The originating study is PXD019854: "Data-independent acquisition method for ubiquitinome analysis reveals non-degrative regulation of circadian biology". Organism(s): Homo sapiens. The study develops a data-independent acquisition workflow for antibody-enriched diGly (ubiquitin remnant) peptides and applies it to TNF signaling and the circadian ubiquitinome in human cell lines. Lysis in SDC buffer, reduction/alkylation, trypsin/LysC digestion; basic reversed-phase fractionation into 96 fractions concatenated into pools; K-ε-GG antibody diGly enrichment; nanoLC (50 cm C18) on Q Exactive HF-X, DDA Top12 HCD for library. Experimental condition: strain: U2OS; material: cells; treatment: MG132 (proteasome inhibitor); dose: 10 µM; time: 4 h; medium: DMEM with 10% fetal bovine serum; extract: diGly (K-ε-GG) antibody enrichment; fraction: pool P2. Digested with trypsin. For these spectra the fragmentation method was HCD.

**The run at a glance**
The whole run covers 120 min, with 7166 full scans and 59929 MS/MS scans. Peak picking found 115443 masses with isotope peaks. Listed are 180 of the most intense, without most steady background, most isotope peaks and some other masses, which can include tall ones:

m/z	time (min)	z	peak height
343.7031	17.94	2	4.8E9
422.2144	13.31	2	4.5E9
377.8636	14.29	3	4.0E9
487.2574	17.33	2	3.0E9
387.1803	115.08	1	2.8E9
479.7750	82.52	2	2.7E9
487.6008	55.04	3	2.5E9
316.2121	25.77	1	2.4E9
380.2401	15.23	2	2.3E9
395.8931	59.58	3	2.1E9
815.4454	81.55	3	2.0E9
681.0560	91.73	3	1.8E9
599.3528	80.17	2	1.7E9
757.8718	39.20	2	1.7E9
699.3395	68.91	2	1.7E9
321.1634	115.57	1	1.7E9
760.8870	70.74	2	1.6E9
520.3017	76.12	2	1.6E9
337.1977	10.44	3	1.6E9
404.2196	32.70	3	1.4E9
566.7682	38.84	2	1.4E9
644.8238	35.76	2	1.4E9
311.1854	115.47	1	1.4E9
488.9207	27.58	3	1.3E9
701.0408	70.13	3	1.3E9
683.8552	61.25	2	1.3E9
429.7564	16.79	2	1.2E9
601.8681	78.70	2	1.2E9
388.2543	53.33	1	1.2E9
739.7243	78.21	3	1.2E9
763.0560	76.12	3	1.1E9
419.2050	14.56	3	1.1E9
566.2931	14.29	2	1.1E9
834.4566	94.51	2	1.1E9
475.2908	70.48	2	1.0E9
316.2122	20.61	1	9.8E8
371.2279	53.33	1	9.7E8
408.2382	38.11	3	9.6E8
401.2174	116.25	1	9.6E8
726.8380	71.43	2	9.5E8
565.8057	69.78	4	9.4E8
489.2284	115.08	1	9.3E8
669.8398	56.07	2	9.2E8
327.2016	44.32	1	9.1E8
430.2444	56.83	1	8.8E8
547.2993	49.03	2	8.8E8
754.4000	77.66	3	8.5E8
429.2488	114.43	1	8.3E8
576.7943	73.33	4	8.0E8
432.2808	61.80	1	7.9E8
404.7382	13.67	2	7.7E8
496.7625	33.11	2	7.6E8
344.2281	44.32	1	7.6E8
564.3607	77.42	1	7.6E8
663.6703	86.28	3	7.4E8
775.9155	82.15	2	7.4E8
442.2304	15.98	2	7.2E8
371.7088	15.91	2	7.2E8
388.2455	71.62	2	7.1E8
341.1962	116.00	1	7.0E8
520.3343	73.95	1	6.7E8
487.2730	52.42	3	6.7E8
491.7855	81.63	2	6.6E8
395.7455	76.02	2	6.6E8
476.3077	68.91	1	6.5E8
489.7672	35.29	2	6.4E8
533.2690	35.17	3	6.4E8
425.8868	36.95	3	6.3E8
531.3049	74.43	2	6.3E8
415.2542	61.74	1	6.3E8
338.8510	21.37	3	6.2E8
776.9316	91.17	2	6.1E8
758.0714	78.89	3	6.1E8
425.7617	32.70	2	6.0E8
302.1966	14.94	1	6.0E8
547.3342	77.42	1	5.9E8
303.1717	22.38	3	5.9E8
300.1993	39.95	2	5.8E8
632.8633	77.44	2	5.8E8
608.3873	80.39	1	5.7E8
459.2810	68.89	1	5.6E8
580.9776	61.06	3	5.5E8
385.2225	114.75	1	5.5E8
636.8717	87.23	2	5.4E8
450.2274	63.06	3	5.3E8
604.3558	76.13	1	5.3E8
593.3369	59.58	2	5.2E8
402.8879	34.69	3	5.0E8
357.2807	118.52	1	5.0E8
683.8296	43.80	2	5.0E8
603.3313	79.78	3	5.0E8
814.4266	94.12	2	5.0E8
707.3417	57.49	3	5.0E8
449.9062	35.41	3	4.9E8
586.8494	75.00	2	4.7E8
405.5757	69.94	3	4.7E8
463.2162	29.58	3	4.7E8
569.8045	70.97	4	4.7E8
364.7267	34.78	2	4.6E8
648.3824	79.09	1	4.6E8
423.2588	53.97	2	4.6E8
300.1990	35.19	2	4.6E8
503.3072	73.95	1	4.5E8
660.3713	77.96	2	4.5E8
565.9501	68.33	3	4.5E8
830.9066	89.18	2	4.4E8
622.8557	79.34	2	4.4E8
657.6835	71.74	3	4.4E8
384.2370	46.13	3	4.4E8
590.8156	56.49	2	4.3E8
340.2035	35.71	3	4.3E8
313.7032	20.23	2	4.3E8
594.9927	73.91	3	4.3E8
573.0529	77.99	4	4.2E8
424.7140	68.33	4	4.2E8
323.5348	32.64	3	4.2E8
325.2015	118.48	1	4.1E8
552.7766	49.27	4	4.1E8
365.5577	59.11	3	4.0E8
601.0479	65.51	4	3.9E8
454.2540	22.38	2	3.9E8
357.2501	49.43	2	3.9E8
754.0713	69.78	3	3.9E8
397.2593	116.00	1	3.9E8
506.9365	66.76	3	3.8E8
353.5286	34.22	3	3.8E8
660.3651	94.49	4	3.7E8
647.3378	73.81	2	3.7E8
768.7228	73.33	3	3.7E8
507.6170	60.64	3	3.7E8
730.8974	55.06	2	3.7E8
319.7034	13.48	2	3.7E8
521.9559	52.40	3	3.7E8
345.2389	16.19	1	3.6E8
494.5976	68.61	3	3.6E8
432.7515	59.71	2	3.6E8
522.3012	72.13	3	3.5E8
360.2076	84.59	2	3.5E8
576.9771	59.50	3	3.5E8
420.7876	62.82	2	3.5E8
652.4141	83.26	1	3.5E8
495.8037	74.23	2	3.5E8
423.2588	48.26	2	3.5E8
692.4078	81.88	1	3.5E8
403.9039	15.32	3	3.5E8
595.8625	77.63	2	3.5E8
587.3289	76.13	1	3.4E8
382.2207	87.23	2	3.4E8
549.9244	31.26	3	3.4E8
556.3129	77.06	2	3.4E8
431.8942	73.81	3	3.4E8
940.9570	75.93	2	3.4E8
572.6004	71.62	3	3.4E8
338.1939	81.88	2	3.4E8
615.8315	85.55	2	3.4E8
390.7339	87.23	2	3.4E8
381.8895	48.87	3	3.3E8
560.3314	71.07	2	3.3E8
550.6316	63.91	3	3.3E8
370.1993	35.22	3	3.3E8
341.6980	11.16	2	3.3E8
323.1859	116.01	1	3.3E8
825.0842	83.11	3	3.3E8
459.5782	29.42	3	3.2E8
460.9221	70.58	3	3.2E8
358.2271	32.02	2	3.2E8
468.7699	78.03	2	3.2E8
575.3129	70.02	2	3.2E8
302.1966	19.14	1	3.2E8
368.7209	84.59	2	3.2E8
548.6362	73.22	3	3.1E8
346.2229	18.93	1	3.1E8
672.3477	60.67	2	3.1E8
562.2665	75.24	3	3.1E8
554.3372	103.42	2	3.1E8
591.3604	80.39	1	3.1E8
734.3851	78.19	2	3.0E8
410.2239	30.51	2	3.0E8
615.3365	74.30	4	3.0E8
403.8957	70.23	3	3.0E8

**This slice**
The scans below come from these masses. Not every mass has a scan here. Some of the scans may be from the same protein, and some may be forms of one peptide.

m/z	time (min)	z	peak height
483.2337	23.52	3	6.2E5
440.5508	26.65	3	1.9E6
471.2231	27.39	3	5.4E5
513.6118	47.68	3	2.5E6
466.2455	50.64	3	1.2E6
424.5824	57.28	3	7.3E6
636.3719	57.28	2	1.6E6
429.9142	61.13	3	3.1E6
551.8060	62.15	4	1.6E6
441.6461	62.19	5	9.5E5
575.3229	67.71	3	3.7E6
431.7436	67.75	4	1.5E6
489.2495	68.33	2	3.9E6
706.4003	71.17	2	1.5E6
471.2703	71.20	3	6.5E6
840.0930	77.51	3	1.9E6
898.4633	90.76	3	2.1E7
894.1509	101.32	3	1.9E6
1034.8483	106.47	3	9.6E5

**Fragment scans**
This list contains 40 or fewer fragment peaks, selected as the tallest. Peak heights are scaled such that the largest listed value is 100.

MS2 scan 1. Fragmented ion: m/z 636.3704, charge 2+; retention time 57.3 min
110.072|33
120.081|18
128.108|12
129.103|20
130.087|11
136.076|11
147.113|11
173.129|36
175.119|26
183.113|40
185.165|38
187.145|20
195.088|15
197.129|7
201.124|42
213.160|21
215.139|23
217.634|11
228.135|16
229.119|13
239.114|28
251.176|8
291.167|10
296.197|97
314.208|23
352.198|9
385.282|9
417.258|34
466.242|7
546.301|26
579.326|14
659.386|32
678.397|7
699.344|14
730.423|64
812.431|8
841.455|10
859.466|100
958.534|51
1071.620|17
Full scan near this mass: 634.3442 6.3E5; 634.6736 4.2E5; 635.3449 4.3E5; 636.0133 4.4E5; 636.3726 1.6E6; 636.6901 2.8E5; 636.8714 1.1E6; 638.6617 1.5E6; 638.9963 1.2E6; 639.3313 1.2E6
Likeliest peptide: VTLVEAIEK[GG]R (99%)
Fragment annotation: y1 175.119, y2 417.258, y3 546.301, y4 659.386, y5 730.423, y6 859.466, y7 958.534, y8 1071.620, b2 201.124, b3 314.208, y6-H2O 841.455, b2-H2O 183.113, b3-H2O 296.197, a2 173.129, int LV-CO 185.165, int TL-CO 187.145, int TL-H2O 197.129, int LV 213.160, int TL 215.139, int VE 229.119

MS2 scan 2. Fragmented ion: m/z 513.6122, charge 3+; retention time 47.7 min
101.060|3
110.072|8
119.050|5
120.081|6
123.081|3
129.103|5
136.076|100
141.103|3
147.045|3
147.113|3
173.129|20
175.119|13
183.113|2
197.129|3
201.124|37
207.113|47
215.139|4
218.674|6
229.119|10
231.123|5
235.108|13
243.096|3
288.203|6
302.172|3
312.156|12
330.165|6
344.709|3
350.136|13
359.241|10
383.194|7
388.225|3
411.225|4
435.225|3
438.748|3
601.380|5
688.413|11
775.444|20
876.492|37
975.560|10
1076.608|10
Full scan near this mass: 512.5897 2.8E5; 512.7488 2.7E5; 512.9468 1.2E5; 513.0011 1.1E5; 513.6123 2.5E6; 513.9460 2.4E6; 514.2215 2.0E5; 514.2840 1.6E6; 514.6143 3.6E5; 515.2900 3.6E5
Likeliest peptide: YADITVTSSK[GG]ALR (99%)
Fragment annotation: y1 175.119, y2 288.203, y3 359.241, y4 601.380, y5 688.413, y5²⁺ 344.709, y6 775.444, y6²⁺ 388.225, y7 876.492, y7²⁺ 438.748, y8 975.560, y9 1076.608, b2 235.108, b3 350.136, a2 207.113, int TV-CO 173.129, int TV-H2O 183.113, int IT-H2O 197.129, int TV 201.124, int IT 215.139, int DI 229.119, int TVT 302.172, int DIT-H2O 312.156, int DIT 330.165, immonium Y 136.076

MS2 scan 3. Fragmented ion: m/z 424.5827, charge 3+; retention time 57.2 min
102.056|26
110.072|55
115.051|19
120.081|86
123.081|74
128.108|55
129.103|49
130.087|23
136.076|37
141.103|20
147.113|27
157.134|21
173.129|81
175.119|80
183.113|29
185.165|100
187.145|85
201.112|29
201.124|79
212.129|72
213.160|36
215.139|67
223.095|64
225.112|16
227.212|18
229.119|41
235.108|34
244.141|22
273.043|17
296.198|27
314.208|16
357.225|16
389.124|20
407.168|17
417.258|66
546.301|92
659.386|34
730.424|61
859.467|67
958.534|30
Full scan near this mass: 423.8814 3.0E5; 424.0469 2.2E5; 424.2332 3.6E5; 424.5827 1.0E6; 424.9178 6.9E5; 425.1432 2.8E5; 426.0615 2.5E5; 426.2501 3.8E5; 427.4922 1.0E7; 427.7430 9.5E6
The same neutral mass as scan 1, at another charge and at about the same time. Shared peaks include that scan's b3, y1, y2, y3, y4, y5, y6 and y7.
Likeliest peptide: VTLVEAIEK[GG]R (99%)
Fragment annotation: y1 175.119, y2 417.258, y3 546.301, y4 659.386, y5 730.424, y6 859.467, y7 958.534, b2 201.124, b3 314.208, b2-H2O 183.113, b3-H2O 296.198, a2 173.129, immonium E 102.056

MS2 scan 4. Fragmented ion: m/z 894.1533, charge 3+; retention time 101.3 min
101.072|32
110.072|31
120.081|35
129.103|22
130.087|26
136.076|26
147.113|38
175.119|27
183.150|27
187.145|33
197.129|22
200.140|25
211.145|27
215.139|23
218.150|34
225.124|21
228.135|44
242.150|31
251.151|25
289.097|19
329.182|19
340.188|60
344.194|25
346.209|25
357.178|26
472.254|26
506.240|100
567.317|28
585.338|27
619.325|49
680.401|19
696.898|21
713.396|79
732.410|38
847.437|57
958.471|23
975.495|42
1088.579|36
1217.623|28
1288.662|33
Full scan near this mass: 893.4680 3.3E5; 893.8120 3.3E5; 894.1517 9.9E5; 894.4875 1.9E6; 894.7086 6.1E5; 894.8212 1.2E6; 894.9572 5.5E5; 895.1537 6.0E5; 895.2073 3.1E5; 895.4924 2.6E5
Likeliest peptide: TK[GG]QIQPLELNLAELQDLLC[Carbamidomethyl]QAK (99%)
Fragment annotation: y1 147.113, y2 218.150, y3 346.209, y4 506.240, y5 619.325, y6 732.410, y7 847.437, y8 975.495, y9 1088.579, y10 1217.623, y11 1288.662, b2 344.194, b3 472.254, b4 585.338, b5 713.396, b11²⁺ 696.898, y1-H2O 129.103, y1-NH3 130.087, y2-H2O 200.140, y3-NH3 329.182, y8-NH3 958.471, int PL-CO 183.150, int PL 211.145, int LN 228.135, int QI 242.150, int C[Carbamidomethyl]Q 289.097, int PLE 340.188, int ELN 357.178, int PLELN 567.317, int PLELNL 680.401, immonium Q 101.072

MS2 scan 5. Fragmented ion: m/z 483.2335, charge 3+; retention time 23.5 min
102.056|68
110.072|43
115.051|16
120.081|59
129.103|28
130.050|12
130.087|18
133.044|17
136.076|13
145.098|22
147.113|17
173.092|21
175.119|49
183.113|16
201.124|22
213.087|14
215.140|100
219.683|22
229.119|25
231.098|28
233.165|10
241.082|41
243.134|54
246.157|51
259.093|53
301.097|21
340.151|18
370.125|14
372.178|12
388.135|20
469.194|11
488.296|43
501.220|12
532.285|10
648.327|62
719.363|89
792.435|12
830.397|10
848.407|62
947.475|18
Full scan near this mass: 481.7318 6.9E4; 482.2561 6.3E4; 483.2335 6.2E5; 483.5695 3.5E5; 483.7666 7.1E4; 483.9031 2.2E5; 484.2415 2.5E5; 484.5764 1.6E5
Likeliest peptide: LEEEVEAC[Carbamidomethyl]K[GG]AR (99%)
Fragment annotation: y1 175.119, y2 246.157, y3 488.296, y4 648.327, y5 719.363, y6 848.407, y7 947.475, b2 243.134, b3 372.178, b4 501.220, y6-H2O 830.397, a2 215.140, int EV-CO 201.124, int EV 229.119, int EE-CO 231.098, int EE-H2O 241.082, int EE 259.093, int EEE-H2O 370.125, int EEE 388.135, immonium E 102.056, immonium C(cam) 133.044

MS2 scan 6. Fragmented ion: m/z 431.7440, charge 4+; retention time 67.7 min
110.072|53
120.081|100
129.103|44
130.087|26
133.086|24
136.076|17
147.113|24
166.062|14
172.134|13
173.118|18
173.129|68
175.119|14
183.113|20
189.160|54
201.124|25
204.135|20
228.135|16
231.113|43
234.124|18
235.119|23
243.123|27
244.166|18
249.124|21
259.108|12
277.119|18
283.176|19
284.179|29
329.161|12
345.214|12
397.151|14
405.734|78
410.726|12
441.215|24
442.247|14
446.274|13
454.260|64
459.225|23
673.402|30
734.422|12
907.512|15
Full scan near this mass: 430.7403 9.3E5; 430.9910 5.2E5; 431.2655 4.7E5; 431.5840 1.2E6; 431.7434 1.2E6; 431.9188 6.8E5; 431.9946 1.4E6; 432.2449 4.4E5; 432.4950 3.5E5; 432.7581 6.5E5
Likeliest peptide: EFISIINPHNLK[GG]GK (99%)
Fragment annotation: y1 147.113, y2 204.135, y3 446.274, y5 673.402, y6²⁺ 405.734, y7 907.512, y7²⁺ 454.260, b2 277.119, y1-H2O 129.103, y1-NH3 130.087, b2-H2O 259.108, b4-H2O 459.225, a2 249.124, int IS-CO 173.129, int IS-H2O 183.113, int IS 201.124, int IN 228.135, int PH 235.119, immonium H 110.072, immonium F 120.081

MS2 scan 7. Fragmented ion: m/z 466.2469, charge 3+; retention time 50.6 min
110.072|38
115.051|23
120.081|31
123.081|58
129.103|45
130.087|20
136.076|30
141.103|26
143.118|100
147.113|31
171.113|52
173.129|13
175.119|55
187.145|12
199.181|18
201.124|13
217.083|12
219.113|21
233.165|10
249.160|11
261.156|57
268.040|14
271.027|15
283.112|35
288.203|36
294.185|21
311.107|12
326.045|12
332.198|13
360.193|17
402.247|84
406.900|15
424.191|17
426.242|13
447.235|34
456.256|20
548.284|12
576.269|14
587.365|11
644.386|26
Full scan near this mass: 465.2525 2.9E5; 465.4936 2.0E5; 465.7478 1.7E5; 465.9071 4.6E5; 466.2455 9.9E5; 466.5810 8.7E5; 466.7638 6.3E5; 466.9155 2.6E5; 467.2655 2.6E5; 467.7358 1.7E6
Likeliest peptide: M[Oxidation]YISELK[GG]NIR (99%)
Fragment annotation: y1 175.119, y2 288.203, y3 402.247, y4 644.386, b2 311.107, b3 424.191, b3-CH4SO 360.193, b5-CH4SO 576.269, a2 283.112, immonium Y 136.076

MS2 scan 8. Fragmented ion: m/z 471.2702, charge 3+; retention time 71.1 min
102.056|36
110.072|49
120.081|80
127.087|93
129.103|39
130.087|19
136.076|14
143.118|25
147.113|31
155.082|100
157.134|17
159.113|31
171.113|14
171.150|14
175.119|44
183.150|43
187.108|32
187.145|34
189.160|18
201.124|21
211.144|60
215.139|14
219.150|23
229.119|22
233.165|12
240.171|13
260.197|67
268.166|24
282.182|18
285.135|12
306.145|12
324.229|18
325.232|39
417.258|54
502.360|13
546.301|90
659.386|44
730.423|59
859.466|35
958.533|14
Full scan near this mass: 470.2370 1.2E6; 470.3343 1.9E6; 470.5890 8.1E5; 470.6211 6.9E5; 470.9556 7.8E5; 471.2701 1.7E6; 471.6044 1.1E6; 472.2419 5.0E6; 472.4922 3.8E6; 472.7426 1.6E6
Likeliest peptide: GPLSVVEAIEK[GG]R (99%)
Fragment annotation: y1 175.119, y2 417.258, y3 546.301, y4 659.386, y5 730.423, y6 859.466, y7 958.533, b2 155.082, b3 268.166, a2 127.087, a3 240.171, int SV-CO 159.113, int PL-CO 183.150, int SV 187.108, int LS 201.124, int PL 211.144, int VE 229.119, immonium E 102.056

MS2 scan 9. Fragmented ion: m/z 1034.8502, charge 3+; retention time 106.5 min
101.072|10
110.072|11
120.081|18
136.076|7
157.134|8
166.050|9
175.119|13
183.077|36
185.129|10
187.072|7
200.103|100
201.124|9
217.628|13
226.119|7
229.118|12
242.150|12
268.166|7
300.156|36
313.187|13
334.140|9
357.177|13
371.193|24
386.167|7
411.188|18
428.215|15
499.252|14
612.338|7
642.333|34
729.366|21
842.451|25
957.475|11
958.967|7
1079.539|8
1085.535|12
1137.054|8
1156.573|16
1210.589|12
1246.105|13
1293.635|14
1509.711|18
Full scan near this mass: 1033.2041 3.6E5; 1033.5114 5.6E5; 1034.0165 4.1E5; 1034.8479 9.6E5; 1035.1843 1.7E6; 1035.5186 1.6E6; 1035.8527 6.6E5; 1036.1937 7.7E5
Likeliest peptide: AQLDALAFDIQFFISEHAQDLSPQQNR (99%)
Fragment annotation: y1 175.119, y5 642.333, y6 729.366, y7 842.451, y8 957.475, y9 1085.535, y10 1156.573, y11 1293.635, y13 1509.711, y16²⁺ 958.967, y18²⁺ 1079.539, y19²⁺ 1137.054, y20²⁺ 1210.589, y21²⁺ 1246.105, b2 200.103, b3 313.187, b4 428.215, b5 499.252, b6 612.338, b2-NH3 183.077, b4-NH3 411.188, int AL-CO 157.134, int AL 185.129, int DA 187.072, int IS 201.124, int PQ 226.119, int LD 229.118, int QL 242.150, int LDA 300.156, int AFD 334.140, int QLD 357.177, int DALA 371.193, immonium Q 101.072, immonium H 110.072, immonium F 120.081

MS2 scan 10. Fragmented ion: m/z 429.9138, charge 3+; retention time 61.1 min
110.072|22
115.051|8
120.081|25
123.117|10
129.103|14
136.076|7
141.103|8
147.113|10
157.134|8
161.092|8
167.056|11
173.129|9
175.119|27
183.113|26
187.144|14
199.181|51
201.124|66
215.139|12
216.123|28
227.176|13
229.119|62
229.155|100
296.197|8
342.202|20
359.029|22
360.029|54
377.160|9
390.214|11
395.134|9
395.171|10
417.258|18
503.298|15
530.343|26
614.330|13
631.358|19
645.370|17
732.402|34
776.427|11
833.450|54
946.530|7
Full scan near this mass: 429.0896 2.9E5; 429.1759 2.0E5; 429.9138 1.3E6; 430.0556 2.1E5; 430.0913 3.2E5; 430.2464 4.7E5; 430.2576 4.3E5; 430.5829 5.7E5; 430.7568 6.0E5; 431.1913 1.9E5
Likeliest peptide: LDLITSDLK[GG]R (99%)
Fragment annotation: y1 175.119, y2 417.258, y3 530.343, y4 645.370, y5 732.402, y6 833.450, y7 946.530, b2 229.119, b3 342.202, a2 201.124

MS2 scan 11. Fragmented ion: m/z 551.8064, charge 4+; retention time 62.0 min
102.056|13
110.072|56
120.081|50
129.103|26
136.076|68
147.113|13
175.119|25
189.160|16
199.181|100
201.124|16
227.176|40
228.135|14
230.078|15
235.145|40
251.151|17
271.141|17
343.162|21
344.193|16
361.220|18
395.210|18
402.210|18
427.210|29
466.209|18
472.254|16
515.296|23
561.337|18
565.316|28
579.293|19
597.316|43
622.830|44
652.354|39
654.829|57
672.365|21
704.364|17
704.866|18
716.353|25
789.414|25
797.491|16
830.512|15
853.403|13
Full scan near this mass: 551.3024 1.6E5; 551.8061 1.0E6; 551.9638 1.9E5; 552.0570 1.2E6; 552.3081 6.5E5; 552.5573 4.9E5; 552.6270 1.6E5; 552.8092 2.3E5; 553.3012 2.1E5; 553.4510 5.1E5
Likeliest peptide: LLTK[GG]QVVDGGIIHHISGM[Oxidation]R (99%)
Fragment annotation: y1 175.119, y4 466.209, y5 579.293, y6 716.353, y7²⁺ 427.210, y11²⁺ 597.316, y12²⁺ 654.829, y13²⁺ 704.364, b2 227.176, b6 797.491, y4-CH4SO 402.210, y5-CH4SO 515.296, y6-CH4SO 652.354, y7-CH4SO 789.414, y7-CH4SO²⁺ 395.210, y11-CH4SO²⁺ 565.316, y12-CH4SO²⁺ 622.830, y13-CH4SO²⁺ 672.365, a2 199.181, int IS 201.124, int QV 228.135, int DGG 230.078, int IH 251.151, int DGGI 343.162, int TK[GG] 344.193, int TK[GG]Q 472.254, immonium H 110.072, y13²⁺ M+1 704.866

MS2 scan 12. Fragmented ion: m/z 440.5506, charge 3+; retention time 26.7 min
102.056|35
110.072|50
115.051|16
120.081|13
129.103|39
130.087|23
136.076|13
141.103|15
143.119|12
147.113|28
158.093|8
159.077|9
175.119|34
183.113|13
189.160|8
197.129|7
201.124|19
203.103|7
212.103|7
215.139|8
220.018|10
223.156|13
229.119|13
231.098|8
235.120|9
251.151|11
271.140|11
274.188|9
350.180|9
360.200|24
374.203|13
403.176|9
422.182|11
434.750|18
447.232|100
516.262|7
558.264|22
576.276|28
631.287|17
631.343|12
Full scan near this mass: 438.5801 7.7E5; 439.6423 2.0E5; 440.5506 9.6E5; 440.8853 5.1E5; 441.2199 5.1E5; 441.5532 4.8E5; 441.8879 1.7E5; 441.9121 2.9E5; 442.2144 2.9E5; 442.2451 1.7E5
Likeliest peptide: C[Carbamidomethyl]K[GG]IDIESGQR (99%)
Fragment annotation: y1 175.119, y3 360.200, y4 447.232, y5 576.276, b2 403.176, b3 516.262, b4 631.287, y1-NH3 158.093, y5-H2O 558.264, immonium E 102.056

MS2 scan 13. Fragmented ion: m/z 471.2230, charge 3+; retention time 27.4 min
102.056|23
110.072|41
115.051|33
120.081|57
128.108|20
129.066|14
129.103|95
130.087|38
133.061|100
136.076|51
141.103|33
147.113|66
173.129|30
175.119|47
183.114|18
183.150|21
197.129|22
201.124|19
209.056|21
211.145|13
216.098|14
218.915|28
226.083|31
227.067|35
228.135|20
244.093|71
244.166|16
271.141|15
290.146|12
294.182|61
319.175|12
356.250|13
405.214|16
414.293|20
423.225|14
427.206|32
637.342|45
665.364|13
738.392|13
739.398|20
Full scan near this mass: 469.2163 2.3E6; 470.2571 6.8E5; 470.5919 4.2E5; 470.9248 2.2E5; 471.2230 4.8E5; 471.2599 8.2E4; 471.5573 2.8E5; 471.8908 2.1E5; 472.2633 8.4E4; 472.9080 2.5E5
Likeliest peptide: DQLNEM[Oxidation]K[GG]EFK (99%)
Fragment annotation: y1 147.113, y2 294.182, y3 423.225, y4 665.364, b2 244.093, y1-H2O 129.103, y1-NH3 130.087, y3-H2O 405.214, b2-H2O 226.083, b2-NH3 227.067, a2 216.098, immonium E 102.056, immonium F 120.081

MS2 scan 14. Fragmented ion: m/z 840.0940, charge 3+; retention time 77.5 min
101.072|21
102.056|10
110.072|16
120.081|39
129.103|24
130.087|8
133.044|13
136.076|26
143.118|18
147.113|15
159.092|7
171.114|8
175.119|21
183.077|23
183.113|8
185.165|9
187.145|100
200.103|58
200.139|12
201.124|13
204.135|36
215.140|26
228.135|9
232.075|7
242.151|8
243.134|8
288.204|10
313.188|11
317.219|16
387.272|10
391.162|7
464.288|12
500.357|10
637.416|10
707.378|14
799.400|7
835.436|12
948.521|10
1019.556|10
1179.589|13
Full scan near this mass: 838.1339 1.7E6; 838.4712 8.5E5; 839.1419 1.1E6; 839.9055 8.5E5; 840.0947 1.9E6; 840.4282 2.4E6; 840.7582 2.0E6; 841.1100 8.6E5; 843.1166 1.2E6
Likeliest peptide: AQIEK[GG]QEGIEVC[Carbamidomethyl]ALQNEFLGK (99%)
Fragment annotation: y1 147.113, y2 204.135, y3 317.219, y4 464.288, y6 707.378, y7 835.436, y8 948.521, y9 1019.556, y10 1179.589, b2 200.103, b3 313.188, y1-H2O 129.103, y1-NH3 130.087, b2-NH3 183.077, int NEF 391.162, immonium Q 101.072, immonium E 102.056, immonium F 120.081, immonium C(cam) 133.044

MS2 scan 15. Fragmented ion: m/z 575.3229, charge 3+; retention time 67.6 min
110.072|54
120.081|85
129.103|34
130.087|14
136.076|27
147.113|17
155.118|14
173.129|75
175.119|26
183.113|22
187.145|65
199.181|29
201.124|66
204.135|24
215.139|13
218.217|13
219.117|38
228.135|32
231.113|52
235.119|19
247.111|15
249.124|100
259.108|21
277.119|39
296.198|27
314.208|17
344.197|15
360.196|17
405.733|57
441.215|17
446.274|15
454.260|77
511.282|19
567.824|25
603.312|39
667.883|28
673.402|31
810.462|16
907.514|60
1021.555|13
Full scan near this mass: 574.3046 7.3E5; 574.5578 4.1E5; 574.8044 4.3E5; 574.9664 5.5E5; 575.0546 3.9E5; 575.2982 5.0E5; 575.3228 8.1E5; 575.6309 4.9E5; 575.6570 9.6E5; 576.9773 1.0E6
The same neutral mass as scan 6, in a different charge state and at about the same time. Shared peaks include scan 6's b2, y1, y2, y3, y5, y6²⁺, y7 and y7²⁺.
Likeliest peptide: EFISIINPHNLK[GG]GK (99%)
Fragment annotation: y1 147.113, y2 204.135, y3 446.274, y5 673.402, y6 810.462, y6²⁺ 405.733, y7 907.514, y7²⁺ 454.260, y8 1021.555, y8²⁺ 511.282, y9²⁺ 567.824, y11²⁺ 667.883, b2 277.119, y1-H2O 129.103, y1-NH3 130.087, b2-H2O 259.108, a2 249.124, int IS-CO 173.129, int IS-H2O 183.113, int IS 201.124, int IN 228.135, int PH 235.119, int ISI-H2O 296.198, int ISI 314.208, immonium H 110.072, immonium F 120.081

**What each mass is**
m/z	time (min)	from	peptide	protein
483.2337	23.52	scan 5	LEEEVEAC[Carbamidomethyl]K[GG]AR	MACF1
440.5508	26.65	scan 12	C[Carbamidomethyl]K[GG]IDIESGQR	MACF1
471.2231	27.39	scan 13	DQLNEM[Oxidation]K[GG]EFK	MACF1
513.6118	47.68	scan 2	YADITVTSSK[GG]ALR	MACF1
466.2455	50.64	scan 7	M[Oxidation]YISELK[GG]NIR	MACF1
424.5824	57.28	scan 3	VTLVEAIEK[GG]R	MACF1
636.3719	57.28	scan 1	VTLVEAIEK[GG]R	MACF1
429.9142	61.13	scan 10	LDLITSDLK[GG]R	MACF1
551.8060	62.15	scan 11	LLTK[GG]QVVDGGIIHHISGM[Oxidation]R	MACF1
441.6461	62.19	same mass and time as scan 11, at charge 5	LLTK[GG]QVVDGGIIHHISGM[Oxidation]R	MACF1
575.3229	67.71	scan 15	EFISIINPHNLK[GG]GK	MACF1
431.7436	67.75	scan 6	EFISIINPHNLK[GG]GK	MACF1
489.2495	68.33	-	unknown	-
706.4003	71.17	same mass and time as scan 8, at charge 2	GPLSVVEAIEK[GG]R	MACF1
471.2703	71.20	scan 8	GPLSVVEAIEK[GG]R	MACF1
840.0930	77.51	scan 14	AQIEK[GG]QEGIEVC[Carbamidomethyl]ALQNEFLGK	MACF1
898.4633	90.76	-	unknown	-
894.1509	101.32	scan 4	TK[GG]QIQPLELNLAELQDLLC[Carbamidomethyl]QAK	MACF1
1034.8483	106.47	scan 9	AQLDALAFDIQFFISEHAQDLSPQQNR	MACF1

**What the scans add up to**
- Scans 1, 2, 3, 4, 5, 6, 7, 8, 9, 10, 11, 12, 13, 14 and 15: 13 peptides of Microtubule-actin cross-linking factor 1, isoforms 1/2/3/4/5 (MACF1, Q9UPN3). These scans cover residues 1018-1028, 1048-1057, 1635-1646, 2502-2520, 2568-2577, 2641-2650, 2745-2754, 2776-2796, 2868-2881, 3389-3410, 3543-3569, 5543-5555 and 6151-6160 of its 7388 residues.